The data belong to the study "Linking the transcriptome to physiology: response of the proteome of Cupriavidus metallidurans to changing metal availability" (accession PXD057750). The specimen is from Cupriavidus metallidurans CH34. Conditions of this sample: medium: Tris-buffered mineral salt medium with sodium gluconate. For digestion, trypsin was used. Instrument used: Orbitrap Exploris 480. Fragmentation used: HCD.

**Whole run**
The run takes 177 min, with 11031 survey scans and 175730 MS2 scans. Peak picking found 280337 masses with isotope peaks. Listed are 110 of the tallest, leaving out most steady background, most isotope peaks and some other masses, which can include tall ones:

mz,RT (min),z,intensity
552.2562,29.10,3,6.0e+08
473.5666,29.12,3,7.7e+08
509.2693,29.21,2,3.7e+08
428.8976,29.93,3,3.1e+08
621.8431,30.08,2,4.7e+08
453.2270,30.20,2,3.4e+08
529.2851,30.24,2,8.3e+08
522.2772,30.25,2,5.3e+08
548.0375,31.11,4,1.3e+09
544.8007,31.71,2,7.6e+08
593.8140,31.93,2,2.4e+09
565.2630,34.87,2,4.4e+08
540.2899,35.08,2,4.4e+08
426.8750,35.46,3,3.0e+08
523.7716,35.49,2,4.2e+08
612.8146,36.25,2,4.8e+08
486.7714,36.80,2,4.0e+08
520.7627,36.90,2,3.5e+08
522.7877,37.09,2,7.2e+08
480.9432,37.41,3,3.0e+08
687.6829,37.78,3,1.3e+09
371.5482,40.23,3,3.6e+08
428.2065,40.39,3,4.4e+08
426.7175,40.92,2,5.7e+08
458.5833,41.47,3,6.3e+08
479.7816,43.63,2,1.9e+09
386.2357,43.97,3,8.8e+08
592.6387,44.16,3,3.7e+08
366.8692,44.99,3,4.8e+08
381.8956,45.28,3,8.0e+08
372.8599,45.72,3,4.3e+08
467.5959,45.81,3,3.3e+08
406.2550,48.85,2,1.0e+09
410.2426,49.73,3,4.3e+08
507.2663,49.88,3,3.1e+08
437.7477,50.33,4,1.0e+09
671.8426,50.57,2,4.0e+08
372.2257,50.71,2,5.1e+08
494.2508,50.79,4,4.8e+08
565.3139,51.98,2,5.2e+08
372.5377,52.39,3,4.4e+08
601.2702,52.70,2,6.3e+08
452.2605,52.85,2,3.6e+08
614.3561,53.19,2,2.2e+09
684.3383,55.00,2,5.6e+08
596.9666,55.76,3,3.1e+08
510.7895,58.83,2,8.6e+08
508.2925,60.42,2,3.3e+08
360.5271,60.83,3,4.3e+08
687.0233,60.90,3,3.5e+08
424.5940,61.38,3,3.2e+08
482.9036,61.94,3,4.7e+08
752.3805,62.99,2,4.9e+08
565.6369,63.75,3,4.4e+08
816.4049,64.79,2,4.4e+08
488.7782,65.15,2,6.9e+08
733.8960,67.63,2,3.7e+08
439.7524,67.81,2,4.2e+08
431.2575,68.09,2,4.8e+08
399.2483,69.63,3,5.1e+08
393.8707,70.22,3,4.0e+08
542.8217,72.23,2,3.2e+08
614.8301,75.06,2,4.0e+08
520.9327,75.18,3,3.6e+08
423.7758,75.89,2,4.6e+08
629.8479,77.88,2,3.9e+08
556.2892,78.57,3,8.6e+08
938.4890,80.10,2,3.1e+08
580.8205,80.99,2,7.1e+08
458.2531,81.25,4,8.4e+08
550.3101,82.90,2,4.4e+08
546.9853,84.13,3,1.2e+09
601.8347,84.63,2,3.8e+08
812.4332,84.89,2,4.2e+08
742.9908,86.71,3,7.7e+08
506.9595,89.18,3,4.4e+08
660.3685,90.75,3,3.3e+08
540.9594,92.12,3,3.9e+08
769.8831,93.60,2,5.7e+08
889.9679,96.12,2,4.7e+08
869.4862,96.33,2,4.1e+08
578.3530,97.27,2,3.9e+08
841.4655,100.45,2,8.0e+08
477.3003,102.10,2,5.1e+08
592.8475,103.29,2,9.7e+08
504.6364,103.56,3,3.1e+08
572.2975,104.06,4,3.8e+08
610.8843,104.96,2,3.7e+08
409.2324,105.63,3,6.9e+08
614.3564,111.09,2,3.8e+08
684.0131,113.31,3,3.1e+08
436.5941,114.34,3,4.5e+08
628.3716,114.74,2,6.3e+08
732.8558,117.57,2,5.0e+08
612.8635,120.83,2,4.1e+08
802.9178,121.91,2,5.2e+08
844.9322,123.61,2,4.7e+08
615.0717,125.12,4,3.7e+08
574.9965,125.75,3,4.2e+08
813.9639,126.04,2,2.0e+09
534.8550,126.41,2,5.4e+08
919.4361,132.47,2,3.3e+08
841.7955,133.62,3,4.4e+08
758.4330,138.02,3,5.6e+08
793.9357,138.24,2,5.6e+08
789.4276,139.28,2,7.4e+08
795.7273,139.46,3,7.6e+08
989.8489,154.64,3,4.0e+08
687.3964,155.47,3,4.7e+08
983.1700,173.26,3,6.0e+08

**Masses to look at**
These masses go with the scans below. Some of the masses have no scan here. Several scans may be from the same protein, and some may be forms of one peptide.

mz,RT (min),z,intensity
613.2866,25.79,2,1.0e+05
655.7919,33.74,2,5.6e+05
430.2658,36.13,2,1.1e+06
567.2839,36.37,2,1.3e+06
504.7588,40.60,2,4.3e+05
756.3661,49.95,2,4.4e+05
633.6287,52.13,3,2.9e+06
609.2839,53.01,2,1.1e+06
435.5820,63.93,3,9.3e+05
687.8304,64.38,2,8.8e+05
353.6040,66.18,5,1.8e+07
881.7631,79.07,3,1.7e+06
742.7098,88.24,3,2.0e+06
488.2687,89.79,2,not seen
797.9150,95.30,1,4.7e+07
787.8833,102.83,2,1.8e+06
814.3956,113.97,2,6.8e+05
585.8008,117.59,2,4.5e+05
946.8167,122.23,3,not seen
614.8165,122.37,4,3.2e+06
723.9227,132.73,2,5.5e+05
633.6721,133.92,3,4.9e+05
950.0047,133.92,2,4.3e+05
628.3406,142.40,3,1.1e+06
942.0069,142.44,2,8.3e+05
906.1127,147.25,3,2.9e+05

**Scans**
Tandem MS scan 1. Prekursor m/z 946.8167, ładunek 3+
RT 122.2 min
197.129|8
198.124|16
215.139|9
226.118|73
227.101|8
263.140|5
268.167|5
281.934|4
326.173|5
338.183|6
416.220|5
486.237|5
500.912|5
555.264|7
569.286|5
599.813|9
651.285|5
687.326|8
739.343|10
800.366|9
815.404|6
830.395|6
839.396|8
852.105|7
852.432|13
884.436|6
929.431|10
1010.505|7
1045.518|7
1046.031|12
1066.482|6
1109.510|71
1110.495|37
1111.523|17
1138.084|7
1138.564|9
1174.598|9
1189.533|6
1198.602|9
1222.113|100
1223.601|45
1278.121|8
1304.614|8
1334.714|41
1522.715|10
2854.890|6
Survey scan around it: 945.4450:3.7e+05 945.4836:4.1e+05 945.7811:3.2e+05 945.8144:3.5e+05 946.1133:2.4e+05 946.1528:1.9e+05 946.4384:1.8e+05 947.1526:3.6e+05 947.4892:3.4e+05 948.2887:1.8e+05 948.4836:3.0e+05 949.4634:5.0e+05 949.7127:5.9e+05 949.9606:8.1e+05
What each peak is:
ion	m/z
y7	739.343
y8	852.432
y10	1109.510
y10^2	555.264
y15^2	839.396
y18^2	1045.518
y20^2	1138.084
y22^2	1222.113
b3	268.167
y15-H2O^2	830.395
internal-PAG	226.118
Peptide call: GLPQPAGQWLIRPVTDPC(cam)LSAMSSTR
Confidence: probable, 90%
Not ruled out: n/a
Source protein: Esterase/lipase/thioesterase (llpE, Q1LDP6)

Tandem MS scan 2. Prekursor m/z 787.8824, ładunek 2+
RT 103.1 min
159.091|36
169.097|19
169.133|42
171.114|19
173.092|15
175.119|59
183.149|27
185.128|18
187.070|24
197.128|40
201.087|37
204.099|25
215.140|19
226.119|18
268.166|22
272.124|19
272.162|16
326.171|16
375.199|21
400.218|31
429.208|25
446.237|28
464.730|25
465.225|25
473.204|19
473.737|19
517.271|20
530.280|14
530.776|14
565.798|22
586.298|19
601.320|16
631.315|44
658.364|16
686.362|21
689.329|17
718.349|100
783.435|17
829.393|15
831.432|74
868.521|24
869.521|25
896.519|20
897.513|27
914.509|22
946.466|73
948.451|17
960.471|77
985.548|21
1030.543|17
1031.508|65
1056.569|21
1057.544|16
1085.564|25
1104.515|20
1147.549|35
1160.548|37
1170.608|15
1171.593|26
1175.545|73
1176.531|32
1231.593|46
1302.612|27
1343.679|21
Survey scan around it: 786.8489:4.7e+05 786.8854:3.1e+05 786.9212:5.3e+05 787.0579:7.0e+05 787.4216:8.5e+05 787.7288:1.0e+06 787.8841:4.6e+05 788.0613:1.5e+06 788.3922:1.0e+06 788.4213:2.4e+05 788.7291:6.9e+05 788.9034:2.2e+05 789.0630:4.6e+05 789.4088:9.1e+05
What each peak is: none
Peptide call: unassigned
Part of the spectrum fits: M(ox)NKGELVSAIAAEAELSNAAAER [z=3] - y1 175.119, y3 375.199, y4 446.237, y5 517.271, y6 631.315, b6 689.329, y7 718.349, y8 831.432, b9 946.466, y9 960.471, y10 1031.508, y11 1160.548, y12 1231.593

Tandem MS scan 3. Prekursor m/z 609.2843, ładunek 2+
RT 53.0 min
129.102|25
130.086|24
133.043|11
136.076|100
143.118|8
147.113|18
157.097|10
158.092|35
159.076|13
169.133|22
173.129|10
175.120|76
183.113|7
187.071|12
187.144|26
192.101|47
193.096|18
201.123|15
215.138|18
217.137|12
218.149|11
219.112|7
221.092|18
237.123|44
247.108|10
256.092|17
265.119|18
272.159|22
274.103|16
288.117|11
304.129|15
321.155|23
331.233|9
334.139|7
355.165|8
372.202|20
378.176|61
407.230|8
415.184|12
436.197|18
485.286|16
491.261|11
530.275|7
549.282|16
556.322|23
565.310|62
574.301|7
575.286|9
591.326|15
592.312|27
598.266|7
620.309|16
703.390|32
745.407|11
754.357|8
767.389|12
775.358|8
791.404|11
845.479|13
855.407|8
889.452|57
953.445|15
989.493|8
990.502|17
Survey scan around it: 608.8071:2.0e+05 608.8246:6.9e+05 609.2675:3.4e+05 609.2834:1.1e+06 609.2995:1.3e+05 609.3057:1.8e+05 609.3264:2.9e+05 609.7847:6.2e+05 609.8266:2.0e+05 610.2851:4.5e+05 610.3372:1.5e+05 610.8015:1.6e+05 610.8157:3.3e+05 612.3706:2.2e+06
What each peak is:
ion	m/z
y1	175.120
y4	436.197
y5	549.282
y7	767.389
y9	953.445
b2	265.119
y1-NH3	158.092
y4-CH4SO	372.202
y5-CH4SO	485.286
y6-CH4SO	556.322
y7-CH4SO	703.390
y9-CH4SO	889.452
y10-CH4SO	990.502
b2-H2O	247.108
b3-H2O	304.129
a2	237.123
internal-TGE	288.117
internal-GEF	334.139
Imm-Y	136.076
Peptide call: YTGEFALGGM(ox)R
Confidence: secure, 99%
Not ruled out: n/a
Source protein: TonB-dependent receptor (Rmet_4565, Q1LEJ9)

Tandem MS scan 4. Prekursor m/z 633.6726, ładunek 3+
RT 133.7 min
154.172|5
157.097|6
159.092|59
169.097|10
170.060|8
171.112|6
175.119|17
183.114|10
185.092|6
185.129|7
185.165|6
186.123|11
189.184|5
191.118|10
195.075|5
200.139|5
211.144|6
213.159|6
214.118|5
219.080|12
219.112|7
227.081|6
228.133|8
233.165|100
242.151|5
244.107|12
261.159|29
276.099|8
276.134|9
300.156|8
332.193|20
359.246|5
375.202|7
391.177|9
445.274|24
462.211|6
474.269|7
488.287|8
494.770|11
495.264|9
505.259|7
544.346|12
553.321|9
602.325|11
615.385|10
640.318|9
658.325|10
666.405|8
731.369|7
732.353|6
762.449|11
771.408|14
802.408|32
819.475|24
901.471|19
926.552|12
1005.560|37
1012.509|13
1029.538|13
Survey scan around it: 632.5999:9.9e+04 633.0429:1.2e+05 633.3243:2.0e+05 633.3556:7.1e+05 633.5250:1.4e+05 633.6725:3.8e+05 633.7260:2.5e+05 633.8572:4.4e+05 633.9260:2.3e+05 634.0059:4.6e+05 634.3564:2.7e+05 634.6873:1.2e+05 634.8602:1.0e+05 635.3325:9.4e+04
What each peak is:
ion	m/z
y1	175.119
y3	359.246
y4	474.269
y5	602.325
y6	731.369
y7	802.408
y8	901.471
y9	1029.538
b2	219.080
b3	276.099
b7	658.325
b8	771.408
y9-NH3	1012.509
b7-H2O	640.318
internal-AGL	242.151
internal-VAE	300.156
Peptide call: M(ox)AGLPATLVQVAEQDALR
Confidence: secure, 99%
Not ruled out: n/a
Source protein: Esterase/lipase/thioesterase (llpE, Q1LDP6)
Another precursor seems to contribute: FIWGFAVIANK [z=2] - b2 261.159, y3 332.193, y4 445.274, y5 544.346, y6 615.385, y7 762.449, y8 819.475, b9 1005.560

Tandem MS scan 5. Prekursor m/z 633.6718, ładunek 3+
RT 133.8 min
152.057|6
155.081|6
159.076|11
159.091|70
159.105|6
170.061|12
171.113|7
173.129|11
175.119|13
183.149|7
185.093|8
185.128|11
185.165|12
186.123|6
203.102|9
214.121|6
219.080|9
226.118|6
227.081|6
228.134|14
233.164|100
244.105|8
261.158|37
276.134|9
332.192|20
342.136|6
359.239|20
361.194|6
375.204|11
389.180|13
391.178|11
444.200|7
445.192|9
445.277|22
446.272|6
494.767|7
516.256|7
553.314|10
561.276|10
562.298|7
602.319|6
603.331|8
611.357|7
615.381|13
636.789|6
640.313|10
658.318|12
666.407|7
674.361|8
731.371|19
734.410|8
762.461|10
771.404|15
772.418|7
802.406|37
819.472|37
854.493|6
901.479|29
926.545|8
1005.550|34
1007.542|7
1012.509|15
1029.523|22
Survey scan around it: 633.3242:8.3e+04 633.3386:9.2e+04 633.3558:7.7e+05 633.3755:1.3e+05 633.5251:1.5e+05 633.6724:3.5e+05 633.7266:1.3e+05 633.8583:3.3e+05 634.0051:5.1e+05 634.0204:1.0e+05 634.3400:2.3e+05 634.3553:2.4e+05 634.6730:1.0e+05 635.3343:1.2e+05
Same precursor as scan 4 and at about the same time. The peaks in common include scan 4's b8, y1, y3, y5, y6, y7, y8 and y9.
What each peak is:
ion	m/z
y1	175.119
y3	359.239
y5	602.319
y6	731.371
y7	802.406
y8	901.479
y9	1029.523
b2	219.080
b4	389.180
b7	658.318
b8	771.404
y9-NH3	1012.509
b2-CH4SO	155.081
b7-H2O	640.313
Peptide call: M(ox)AGLPATLVQVAEQDALR
Confidence: secure, 99%
Not ruled out: n/a
Source protein: Esterase/lipase/thioesterase (llpE, Q1LDP6)
Another precursor seems to contribute: FIWGFAVIANK [z=2] - b2 261.158, y3 332.192, y4 445.277, y6 615.381, y8 819.472, b9 1005.550

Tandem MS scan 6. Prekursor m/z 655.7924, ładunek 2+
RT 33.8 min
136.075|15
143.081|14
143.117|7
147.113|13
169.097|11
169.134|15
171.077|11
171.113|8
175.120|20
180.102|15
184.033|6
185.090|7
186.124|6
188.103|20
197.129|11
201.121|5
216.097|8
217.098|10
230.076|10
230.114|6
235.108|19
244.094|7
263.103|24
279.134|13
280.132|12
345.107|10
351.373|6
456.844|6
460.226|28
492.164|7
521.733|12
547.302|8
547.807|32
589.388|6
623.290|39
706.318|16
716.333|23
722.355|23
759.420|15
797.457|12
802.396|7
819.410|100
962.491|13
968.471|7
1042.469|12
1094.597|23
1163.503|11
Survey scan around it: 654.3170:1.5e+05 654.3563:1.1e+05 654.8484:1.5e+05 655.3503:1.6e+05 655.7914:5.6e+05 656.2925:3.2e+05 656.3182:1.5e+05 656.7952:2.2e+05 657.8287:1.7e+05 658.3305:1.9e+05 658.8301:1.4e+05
What each peak is:
ion	m/z
y1	175.120
y4	460.226
y5	623.290
y6	722.355
y7	819.410
y10	1163.503
b2	263.103
b4	492.164
y7-NH3	802.396
a2	235.108
internal-PV-CO	169.134
internal-PV	197.129
internal-DN	230.076
internal-DND	345.107
Imm-Y	136.075
Peptide call: FDNDPVYGNNR
Confidence: secure, 99%
Not ruled out: n/a
Source protein: TonB-dependent receptor (Rmet_4565, Q1LEJ9)

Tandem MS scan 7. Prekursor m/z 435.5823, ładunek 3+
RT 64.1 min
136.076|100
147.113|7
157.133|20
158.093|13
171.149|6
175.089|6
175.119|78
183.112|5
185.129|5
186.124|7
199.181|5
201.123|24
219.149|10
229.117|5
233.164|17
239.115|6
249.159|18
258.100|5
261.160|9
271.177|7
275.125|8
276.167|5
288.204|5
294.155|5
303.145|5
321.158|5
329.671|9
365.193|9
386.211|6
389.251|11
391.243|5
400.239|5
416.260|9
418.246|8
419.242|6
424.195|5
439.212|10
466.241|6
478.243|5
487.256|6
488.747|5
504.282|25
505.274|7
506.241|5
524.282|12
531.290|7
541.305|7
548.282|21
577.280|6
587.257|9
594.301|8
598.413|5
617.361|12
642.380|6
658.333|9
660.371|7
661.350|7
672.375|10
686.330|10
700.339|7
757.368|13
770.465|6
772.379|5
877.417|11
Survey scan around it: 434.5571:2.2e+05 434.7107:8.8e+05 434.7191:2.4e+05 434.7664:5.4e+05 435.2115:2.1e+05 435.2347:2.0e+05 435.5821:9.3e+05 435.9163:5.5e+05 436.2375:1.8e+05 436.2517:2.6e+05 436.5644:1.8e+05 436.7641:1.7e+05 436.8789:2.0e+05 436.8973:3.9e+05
What each peak is:
ion	m/z
y1	175.119
y2	276.167
y3	389.251
y4	504.282
y5	617.361
b5	541.305
y1-NH3	158.093
y3-H2O^2	186.124
y4-NH3	487.256
b5-NH3	524.282
Peptide call: KNVQAFIDITR
Confidence: secure, 99%
Not ruled out: n/a
Source protein: TonB-dependent receptor (Rmet_4565, Q1LEJ9)

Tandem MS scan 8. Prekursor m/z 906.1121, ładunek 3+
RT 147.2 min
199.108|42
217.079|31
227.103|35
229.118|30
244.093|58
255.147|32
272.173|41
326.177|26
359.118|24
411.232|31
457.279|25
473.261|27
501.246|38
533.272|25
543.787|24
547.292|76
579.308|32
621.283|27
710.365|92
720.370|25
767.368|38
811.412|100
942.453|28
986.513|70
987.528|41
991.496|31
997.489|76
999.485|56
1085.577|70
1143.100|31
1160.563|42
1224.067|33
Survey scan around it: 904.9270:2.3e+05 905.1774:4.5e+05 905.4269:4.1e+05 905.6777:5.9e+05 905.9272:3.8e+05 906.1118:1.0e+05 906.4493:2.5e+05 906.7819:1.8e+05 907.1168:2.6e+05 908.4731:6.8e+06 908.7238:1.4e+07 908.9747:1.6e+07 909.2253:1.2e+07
What each peak is:
ion	m/z
y2	272.173
y5	547.292
y6	710.365
y7	811.412
y8	997.489
y9	1160.563
b4	501.246
b8	986.513
b9	1085.577
y2-NH3	255.147
internal-ID	229.118
internal-DQ	244.093
internal-DQD	359.118
Peptide call: SLYHPIFQVIDQDYWTYGFAPR
Confidence: probable, 90%
Not ruled out: n/a
Source protein: TonB-dependent receptor (Rmet_4565, Q1LEJ9)

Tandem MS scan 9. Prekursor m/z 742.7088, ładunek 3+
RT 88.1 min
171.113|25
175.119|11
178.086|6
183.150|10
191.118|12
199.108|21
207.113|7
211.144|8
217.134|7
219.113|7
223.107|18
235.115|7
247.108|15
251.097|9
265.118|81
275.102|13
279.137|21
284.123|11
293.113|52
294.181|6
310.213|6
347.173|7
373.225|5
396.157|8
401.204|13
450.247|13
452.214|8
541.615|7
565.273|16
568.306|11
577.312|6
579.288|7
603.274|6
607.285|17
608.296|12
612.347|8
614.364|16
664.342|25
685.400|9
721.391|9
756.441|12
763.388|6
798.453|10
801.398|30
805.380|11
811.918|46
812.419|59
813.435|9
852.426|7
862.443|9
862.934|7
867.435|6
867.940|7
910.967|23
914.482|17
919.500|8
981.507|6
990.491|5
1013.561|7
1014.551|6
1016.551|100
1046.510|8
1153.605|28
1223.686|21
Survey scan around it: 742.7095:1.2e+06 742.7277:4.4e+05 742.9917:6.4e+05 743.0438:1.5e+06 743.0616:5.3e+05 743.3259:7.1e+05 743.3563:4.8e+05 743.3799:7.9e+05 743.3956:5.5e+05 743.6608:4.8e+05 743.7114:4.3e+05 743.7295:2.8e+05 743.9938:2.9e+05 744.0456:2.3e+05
What each peak is:
ion	m/z
y1	175.119
y6	614.364
y7	685.400
y8	756.441
y9	919.500
y10	1016.551
y11	1153.605
y11^2	577.312
y15^2	763.388
y16^2	811.918
y17^2	862.443
y18^2	910.967
b2	293.113
y11-H2O^2	568.306
b2-H2O	275.102
a2	265.118
internal-PT-CO	171.113
internal-LP-CO	183.150
internal-PT	199.108
internal-LP	211.144
internal-PAD	284.123
internal-PADSVH	607.285
y16^2 isotope	812.419
Peptide call: EYLPTPADSVHPYAAPALASR
Confidence: secure, 99%
Not ruled out: n/a
Source protein: Esterase/lipase/thioesterase (llpE, Q1LDP6)

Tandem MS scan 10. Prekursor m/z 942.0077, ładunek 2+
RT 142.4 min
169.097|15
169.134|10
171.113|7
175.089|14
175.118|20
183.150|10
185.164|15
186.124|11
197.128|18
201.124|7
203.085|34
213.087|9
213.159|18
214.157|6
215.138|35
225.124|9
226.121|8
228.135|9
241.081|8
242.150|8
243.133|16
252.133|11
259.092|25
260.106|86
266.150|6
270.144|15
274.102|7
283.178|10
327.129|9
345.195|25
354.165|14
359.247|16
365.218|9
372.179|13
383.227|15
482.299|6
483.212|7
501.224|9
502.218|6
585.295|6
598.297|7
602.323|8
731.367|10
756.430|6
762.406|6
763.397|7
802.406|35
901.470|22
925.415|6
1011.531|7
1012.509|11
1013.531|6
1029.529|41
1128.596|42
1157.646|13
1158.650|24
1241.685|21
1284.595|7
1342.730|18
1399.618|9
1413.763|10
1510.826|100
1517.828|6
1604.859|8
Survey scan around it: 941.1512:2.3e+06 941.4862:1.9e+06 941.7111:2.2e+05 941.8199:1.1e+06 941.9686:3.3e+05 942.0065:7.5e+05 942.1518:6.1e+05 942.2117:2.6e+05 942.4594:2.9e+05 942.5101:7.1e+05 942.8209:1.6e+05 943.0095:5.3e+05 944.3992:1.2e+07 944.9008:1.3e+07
Compared with scan 5, the neutral mass is about 15.99 Da lighter. Shared peaks include scan 5's y1, y5, y6, y7, y8 and y9. Moved by the same mass: that scan's b2 to 203.085.
What each peak is:
ion	m/z
y1	175.118
y5	602.323
y6	731.367
y7	802.406
y8	901.470
y9	1029.529
y10	1128.596
y11	1241.685
y12	1342.730
y13	1413.763
y14	1510.826
b2	203.085
b3	260.106
y5-NH3	585.295
y9-H2O	1011.531
y9-NH3	1012.509
a2	175.089
internal-PA	169.097
internal-GL	171.113
internal-LV-CO	185.164
internal-TL-H2O	197.128
internal-LV	213.159
internal-TL	215.138
internal-VQ	228.135
internal-AGL	242.150
internal-PAT-H2O	252.133
internal-PAT	270.144
internal-LPAT	383.227
internal-PATLV	482.299
Peptide call: MAGLPATLVQVAEQDALR
Confidence: secure, 99%
Not ruled out: n/a
Source protein: Esterase/lipase/thioesterase (llpE, Q1LDP6)

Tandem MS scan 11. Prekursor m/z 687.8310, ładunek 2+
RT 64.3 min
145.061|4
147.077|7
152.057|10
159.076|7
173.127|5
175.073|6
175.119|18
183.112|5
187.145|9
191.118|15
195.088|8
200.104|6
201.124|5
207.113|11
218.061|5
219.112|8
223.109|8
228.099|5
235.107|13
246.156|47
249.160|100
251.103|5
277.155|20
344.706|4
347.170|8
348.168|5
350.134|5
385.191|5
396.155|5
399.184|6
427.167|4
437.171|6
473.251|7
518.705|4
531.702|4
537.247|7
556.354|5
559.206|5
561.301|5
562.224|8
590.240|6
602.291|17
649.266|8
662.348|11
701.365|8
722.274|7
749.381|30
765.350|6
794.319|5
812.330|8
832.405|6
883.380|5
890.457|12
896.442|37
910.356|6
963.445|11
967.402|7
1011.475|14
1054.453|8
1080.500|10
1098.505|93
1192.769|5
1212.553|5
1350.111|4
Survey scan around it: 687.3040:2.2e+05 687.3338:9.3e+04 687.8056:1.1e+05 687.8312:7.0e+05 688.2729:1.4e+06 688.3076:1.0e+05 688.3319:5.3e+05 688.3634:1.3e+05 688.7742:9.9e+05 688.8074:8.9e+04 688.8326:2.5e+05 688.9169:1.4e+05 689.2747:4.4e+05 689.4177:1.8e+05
What each peak is:
ion	m/z
y1	175.119
y2	246.156
y5	561.301
y6	662.348
y7	749.381
y8	896.442
y9	1011.475
y10	1098.505
b2	277.155
y10-H2O	1080.500
a2	249.160
internal-IS-CO	173.127
internal-IS-H2O	183.112
internal-IS	201.124
internal-FS-CO	207.113
internal-FS	235.107
internal-SDF	350.134
Peptide call: YISDFSTVTDAR
Confidence: secure, 99%
Not ruled out: n/a
Source protein: TonB-dependent receptor (Rmet_4565, Q1LEJ9)

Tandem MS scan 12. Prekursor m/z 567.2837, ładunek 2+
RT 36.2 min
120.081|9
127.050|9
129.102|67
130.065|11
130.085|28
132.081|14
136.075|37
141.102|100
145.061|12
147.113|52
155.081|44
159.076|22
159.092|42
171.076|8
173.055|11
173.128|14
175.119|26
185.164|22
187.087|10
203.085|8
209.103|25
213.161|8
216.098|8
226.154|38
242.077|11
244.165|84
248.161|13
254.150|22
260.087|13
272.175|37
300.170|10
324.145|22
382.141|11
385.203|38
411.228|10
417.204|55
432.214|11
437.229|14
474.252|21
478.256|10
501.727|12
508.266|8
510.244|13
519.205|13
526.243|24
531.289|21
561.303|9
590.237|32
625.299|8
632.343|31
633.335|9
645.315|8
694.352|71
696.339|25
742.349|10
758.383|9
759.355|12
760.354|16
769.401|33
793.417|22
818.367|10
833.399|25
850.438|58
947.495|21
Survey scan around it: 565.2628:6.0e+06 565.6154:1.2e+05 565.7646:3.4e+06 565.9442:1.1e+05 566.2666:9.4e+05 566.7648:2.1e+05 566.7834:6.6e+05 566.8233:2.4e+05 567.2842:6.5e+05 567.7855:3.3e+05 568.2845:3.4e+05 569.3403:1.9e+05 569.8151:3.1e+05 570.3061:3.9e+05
What each peak is:
ion	m/z
y1	175.119
y3	432.214
y4	531.289
y5	694.352
y6	793.417
y7	850.438
y8	947.495
y8^2	474.252
y7-NH3^2	417.204
a2	159.076
internal-PGV	254.150
Imm-Y	136.075
Peptide call: DAPGVYVQER
Confidence: secure, 99%
Not ruled out: n/a
Source protein: TonB-dependent receptor (Rmet_4565, Q1LEJ9)
Another precursor seems to contribute: IWHAM(ox)YAPK [z=2] - y1 147.113, y2 244.165, b2 300.170, b3 437.229, b4 508.266, y5 625.299, y6 696.339, b6 818.367, y7 833.399

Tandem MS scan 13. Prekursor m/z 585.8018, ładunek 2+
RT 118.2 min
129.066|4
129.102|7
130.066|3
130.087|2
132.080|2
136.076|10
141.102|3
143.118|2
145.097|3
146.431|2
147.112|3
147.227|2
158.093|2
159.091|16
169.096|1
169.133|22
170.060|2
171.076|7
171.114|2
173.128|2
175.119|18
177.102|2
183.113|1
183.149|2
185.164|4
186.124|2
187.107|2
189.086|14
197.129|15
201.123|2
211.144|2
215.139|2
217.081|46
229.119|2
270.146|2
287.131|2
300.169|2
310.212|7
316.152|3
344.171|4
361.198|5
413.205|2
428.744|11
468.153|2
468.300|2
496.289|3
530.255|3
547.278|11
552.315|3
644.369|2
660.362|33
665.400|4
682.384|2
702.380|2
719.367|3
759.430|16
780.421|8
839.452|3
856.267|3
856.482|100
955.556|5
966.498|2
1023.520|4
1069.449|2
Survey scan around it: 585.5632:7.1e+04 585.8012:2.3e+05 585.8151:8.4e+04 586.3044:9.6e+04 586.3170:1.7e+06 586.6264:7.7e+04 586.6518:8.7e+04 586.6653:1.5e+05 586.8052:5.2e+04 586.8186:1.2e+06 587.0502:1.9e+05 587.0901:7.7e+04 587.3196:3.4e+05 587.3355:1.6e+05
What each peak is:
ion	m/z
y1	175.119
y4	552.315
y5	665.400
y6	780.421
y7	966.498
y8	1023.520
y1-NH3	158.093
a2	177.102
Imm-Y	136.076
Imm-W	159.091
Peptide call: FGWDLTLYR
Confidence: probable, 95%
Not ruled out: n/a
Source protein: TonB-dependent receptor (Rmet_4565, Q1LEJ9)
Another precursor seems to contribute: TDVPVLWWR [z=2] - b2 217.081, b3 316.152, y2 361.198, b4 413.205, y3 547.278, y4 660.362, y5 759.430, y6 856.482, y7 955.556

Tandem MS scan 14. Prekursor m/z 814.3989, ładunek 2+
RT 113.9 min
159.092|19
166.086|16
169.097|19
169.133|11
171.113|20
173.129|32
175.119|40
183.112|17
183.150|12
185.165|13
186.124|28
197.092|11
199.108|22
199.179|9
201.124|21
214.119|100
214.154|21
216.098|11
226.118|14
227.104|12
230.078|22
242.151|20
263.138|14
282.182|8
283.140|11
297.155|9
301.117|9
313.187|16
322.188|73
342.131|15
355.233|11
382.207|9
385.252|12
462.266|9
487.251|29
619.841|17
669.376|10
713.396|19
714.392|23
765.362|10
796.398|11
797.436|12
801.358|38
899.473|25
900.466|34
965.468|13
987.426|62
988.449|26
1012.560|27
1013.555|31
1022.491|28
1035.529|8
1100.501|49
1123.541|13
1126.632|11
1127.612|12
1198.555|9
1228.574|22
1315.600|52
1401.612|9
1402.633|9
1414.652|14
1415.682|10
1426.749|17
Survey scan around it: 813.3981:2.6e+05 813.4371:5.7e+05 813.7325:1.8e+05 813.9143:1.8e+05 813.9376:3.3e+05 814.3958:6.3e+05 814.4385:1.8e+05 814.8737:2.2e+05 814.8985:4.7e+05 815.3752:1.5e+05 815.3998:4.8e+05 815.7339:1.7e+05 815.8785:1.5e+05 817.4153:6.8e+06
What each peak is:
ion	m/z
y1	175.119
y2	322.188
y6	801.358
y7	987.426
y8	1100.501
y9	1228.574
y10	1315.600
y11	1414.652
b2	214.119
b3	313.187
b2-NH3	197.092
b4-H2O	382.207
a2	186.124
Imm-W	159.092
Peptide call: VNVSQLWNYSDFR
Confidence: secure, 99%
Not ruled out: n/a
Source protein: TonB-dependent receptor (Rmet_4565, Q1LEJ9)

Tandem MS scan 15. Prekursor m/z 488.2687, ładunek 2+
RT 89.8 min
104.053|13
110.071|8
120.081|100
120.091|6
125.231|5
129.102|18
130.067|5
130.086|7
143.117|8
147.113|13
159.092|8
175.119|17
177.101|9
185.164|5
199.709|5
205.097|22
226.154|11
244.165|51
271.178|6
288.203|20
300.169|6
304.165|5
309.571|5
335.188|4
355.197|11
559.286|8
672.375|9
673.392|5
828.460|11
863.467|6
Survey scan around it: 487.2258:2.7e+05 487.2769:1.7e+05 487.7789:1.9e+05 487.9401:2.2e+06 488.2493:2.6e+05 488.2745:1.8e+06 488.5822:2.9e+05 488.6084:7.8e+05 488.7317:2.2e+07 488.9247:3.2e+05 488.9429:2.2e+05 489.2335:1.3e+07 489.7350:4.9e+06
What each peak is:
ion	m/z
y1	147.113
y2	244.165
y4	559.286
y5	672.375
y7	828.460
b2	205.097
b3	304.165
y1-H2O	129.102
y1-NH3	130.086
y2-H2O	226.154
y3-H2O	355.197
a2	177.101
internal-LW	300.169
Imm-F	120.081
Imm-W	159.092
Peptide call: FGVLWEPK
Confidence: secure, 99%
Not ruled out: n/a
Source protein: TonB-dependent receptor (Rmet_4565, Q1LEJ9)

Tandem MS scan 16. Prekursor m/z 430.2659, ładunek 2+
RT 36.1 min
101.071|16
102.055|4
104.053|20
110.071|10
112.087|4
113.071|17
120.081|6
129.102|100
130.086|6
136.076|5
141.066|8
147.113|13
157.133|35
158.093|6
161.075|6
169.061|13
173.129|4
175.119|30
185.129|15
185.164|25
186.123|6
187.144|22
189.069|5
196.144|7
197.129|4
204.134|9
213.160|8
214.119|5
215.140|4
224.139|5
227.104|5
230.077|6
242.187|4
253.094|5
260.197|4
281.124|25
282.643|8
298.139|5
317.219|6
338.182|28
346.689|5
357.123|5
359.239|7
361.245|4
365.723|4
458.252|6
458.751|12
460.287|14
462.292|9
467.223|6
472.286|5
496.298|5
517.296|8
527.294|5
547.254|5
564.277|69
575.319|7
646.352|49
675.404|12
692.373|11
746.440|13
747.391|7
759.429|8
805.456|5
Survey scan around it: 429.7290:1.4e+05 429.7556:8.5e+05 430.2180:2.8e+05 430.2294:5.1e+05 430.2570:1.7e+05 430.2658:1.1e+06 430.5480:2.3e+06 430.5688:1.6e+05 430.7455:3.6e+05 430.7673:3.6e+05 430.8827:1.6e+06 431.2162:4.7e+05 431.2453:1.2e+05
What each peak is:
ion	m/z
y1	147.113
y2	260.197
y3	361.245
y4	462.292
y6	675.404
y7	746.440
b2	185.129
y1-H2O	129.102
y1-NH3	130.086
y2-H2O	242.187
a2	157.133
Peptide call: LANVTTIK
Confidence: probable, 90%
Not ruled out: n/a
Source protein: TonB-dependent receptor (Rmet_4565, Q1LEJ9)

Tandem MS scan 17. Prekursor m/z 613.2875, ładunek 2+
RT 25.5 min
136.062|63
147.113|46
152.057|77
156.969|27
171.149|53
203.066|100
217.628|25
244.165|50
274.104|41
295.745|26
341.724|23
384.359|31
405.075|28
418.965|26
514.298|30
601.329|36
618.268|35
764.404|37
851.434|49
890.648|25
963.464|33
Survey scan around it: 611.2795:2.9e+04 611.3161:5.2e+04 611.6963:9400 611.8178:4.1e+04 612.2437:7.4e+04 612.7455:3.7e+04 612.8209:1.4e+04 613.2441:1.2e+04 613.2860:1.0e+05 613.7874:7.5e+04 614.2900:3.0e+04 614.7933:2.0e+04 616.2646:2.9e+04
What each peak is:
ion	m/z
y1	147.113
y2	244.165
y5	514.298
y6	601.329
y8	851.434
b2	203.066
b3	274.104
Peptide call: SDATSYSGVNPK
Confidence: secure, 99%
Not ruled out: n/a
Source protein: TonB-dependent receptor (Rmet_4565, Q1LEJ9)

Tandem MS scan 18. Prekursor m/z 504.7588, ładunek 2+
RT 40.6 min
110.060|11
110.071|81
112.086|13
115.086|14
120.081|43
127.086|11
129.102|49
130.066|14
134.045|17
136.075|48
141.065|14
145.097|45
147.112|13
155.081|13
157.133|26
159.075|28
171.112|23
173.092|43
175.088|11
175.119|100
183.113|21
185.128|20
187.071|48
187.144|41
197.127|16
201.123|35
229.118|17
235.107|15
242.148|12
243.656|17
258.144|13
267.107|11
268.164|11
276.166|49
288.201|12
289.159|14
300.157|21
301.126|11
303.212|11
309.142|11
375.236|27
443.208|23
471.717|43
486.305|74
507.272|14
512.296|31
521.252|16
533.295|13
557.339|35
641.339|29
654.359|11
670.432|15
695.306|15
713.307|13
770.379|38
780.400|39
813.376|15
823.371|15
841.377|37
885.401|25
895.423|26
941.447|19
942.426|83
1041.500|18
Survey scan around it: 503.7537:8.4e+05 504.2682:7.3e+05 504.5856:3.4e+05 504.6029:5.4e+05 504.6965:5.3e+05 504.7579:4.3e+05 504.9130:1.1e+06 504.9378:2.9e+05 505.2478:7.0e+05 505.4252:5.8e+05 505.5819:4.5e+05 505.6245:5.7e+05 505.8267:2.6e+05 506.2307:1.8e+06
What each peak is:
ion	m/z
y1	175.119
y3	375.236
y8	780.400
y9	895.423
b2	229.118
a2	201.123
a3	258.144
Imm-R-NH3	112.086
Imm-F	120.081
Peptide call: LDGGSFGTVR
Confidence: probable, 90%
Not ruled out: n/a
Source protein: TonB-dependent receptor (Rmet_4565, Q1LEJ9)

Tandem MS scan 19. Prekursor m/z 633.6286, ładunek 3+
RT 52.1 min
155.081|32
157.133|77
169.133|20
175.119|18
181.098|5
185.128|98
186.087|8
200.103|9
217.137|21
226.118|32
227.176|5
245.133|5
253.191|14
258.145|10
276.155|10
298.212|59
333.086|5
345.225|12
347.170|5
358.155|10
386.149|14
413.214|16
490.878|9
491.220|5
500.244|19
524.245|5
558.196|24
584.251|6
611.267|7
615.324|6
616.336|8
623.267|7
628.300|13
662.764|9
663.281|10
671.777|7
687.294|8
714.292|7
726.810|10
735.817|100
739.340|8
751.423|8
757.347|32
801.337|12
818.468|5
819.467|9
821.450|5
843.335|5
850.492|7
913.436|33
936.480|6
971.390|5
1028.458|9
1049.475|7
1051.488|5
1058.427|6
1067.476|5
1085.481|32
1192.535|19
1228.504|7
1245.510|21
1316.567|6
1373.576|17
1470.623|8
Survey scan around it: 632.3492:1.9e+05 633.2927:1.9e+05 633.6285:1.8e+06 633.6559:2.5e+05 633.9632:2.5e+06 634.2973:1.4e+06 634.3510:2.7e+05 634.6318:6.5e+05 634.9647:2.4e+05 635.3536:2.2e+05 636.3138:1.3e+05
What each peak is:
ion	m/z
y2	276.155
y3	413.214
y4	500.244
y5	628.300
y6	757.347
y8	913.436
y9	1028.458
y10	1085.481
y11	1245.510
y11^2	623.267
y12	1316.567
y13	1373.576
y13^2	687.294
y14	1470.623
y14^2	735.817
y15^2	801.337
b2	185.128
b3	298.212
y2-H2O	258.145
y6-H2O	739.340
y10-H2O	1067.476
y11-NH3	1228.504
y14-H2O^2	726.810
a2	157.133
internal-PG	155.081
internal-IM-CO	217.137
internal-PGA	226.118
internal-LI	227.176
internal-IM	245.133
internal-C(cam)GD	333.086
internal-PGAC(cam)	386.149
internal-PGAC(cam)GD	558.196
Peptide call: ALIMPGAC(cam)GDGVEQSHEK
Confidence: secure, 99%
Not ruled out: n/a
Source protein: Esterase/lipase/thioesterase (llpE, Q1LDP6)

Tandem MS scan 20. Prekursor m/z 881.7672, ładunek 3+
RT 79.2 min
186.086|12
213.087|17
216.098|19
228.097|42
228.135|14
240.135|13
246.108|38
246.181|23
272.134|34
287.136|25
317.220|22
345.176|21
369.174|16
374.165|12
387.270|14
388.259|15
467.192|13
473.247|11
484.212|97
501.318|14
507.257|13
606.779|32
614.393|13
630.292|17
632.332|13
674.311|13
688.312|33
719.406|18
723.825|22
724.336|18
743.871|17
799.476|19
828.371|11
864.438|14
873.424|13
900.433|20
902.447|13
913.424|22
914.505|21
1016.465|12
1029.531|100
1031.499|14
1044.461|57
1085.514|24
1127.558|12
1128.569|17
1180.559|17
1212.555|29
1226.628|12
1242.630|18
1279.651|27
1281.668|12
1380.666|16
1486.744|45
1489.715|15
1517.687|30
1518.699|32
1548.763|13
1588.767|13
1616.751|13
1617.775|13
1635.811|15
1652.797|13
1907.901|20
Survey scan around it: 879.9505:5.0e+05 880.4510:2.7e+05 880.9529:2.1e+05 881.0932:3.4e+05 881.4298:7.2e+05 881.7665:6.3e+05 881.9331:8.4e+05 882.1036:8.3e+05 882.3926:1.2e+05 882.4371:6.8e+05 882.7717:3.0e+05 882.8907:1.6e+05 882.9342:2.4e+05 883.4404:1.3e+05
What each peak is:
ion	m/z
y6	632.332
y8	900.433
y10	1127.558
y11	1226.628
y13	1486.744
y13^2	743.871
b3	246.108
b4	345.176
y2-H2O	272.134
b3-H2O	228.097
y10 isotope	1128.569
Peptide call: SSAVQPAAEQGEPYVVQHMVVSGDR picked at isotope +2
Confidence: probable, 85%
Not ruled out: SSAVQPAAEQ(deam)GEPYVVQHMVVSGDR picked at isotope +1, outside chance, 5%
The 1 Da shift has two readings: isotope or deamidation.
Source protein: Esterase/lipase/thioesterase (llpE, Q1LDP6)

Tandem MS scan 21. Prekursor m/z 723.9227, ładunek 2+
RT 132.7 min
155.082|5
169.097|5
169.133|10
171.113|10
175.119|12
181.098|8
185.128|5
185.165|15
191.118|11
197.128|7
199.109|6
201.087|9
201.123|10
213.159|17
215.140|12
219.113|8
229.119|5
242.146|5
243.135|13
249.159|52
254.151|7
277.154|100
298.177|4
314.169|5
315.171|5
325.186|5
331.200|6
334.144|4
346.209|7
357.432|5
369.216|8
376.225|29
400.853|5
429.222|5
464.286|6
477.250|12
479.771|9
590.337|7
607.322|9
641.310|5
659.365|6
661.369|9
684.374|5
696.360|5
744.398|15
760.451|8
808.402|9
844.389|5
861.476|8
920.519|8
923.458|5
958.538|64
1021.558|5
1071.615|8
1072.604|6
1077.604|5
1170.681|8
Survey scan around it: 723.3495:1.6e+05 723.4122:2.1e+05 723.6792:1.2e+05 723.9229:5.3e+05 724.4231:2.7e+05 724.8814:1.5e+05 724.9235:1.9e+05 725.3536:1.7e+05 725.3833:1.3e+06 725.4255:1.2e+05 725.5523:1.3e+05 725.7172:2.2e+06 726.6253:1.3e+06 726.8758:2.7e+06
What each peak is:
ion	m/z
y4	346.209
y5	477.250
y6	590.337
y7	661.369
y8	760.451
y9	861.476
y10	958.538
y10^2	479.771
y11	1071.615
y12	1170.681
b2	277.154
b3	376.225
y2-NH3	201.123
a2	249.159
internal-VA	171.113
internal-PT-H2O	181.098
internal-AL	185.128
internal-VL-CO	185.165
internal-PT	199.109
internal-VL	213.159
internal-PTV	298.177
Peptide call: LYVLPTVALMAGAK
Confidence: secure, 99%
Not ruled out: n/a
Source protein: TonB-dependent receptor (Rmet_4565, Q1LEJ9)

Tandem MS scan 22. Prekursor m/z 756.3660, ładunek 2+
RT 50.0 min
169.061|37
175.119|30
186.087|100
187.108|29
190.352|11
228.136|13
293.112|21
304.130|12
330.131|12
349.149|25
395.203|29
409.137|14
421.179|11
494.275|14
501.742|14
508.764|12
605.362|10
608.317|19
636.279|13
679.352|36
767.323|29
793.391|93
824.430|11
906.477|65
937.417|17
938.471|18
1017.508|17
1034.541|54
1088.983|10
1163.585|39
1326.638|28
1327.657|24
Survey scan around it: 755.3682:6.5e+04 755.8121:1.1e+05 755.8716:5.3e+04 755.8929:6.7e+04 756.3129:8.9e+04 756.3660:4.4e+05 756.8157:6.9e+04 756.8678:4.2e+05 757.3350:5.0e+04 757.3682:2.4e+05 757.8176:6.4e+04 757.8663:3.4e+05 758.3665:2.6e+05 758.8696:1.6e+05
What each peak is:
ion	m/z
y1	175.119
y3	395.203
y4	494.275
y5	608.317
y6	679.352
y7	793.391
y8	906.477
y9	1034.541
y10	1163.585
y11	1326.638
b2	186.087
b3	349.149
y9-NH3	1017.508
b2-NH3	169.061
internal-LN	228.136
internal-YE	293.112
Peptide call: GQYEQLNANVGYR
Confidence: secure, 99%
Not ruled out: n/a
Source protein: TonB-dependent receptor (Rmet_4565, Q1LEJ9)

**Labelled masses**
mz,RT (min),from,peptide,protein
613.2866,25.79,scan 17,SDATSYSGVNPK,TonB-dependent receptor (Q1LEJ9)
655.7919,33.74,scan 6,FDNDPVYGNNR,TonB-dependent receptor (Q1LEJ9)
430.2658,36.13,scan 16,LANVTTIK,TonB-dependent receptor (Q1LEJ9)
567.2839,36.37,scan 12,DAPGVYVQER,TonB-dependent receptor (Q1LEJ9)
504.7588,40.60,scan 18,LDGGSFGTVR,TonB-dependent receptor (Q1LEJ9)
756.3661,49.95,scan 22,GQYEQLNANVGYR,TonB-dependent receptor (Q1LEJ9)
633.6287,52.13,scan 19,ALIMPGAC(cam)GDGVEQSHEK,llpE
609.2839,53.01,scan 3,YTGEFALGGM(ox)R,TonB-dependent receptor (Q1LEJ9)
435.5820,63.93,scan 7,KNVQAFIDITR,TonB-dependent receptor (Q1LEJ9)
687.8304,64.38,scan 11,YISDFSTVTDAR,TonB-dependent receptor (Q1LEJ9)
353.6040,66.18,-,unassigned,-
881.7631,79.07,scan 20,SSAVQPAAEQGEPYVVQHMVVSGDR picked at isotope +2,llpE
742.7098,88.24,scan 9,EYLPTPADSVHPYAAPALASR,llpE
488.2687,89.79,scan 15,FGVLWEPK,TonB-dependent receptor (Q1LEJ9)
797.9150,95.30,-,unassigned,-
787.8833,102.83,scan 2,unassigned,-
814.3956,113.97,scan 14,VNVSQLWNYSDFR,TonB-dependent receptor (Q1LEJ9)
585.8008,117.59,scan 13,FGWDLTLYR,TonB-dependent receptor (Q1LEJ9)
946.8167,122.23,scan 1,GLPQPAGQWLIRPVTDPC(cam)LSAMSSTR,llpE
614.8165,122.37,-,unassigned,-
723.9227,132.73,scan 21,LYVLPTVALMAGAK,TonB-dependent receptor (Q1LEJ9)
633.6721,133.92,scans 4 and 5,M(ox)AGLPATLVQVAEQDALR,llpE
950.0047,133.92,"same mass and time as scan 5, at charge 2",M(ox)AGLPATLVQVAEQDALR,llpE
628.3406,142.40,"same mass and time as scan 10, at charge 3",MAGLPATLVQVAEQDALR,llpE
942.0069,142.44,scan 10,MAGLPATLVQVAEQDALR,llpE
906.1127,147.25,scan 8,SLYHPIFQVIDQDYWTYGFAPR,TonB-dependent receptor (Q1LEJ9)

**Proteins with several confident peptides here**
- Scans 1, 4, 5, 9, 10, 19 and 20: 5 peptides of Esterase/lipase/thioesterase (llpE, Q1LDP6). These scans cover residues 9-33, 153-178, 194-232 and 251-268 of its 291 residues.
- Scans 3, 6, 7, 8, 11, 12, 13, 14, 15, 16, 17, 18, 21 and 22: 14 peptides of TonB-dependent receptor (Rmet_4565, Q1LEJ9). These scans cover residues 126-135, 225-234, 266-278, 332-339, 355-387, 435-448, 470-500, 542-550, 600-623 and 699-710 of its 733 residues.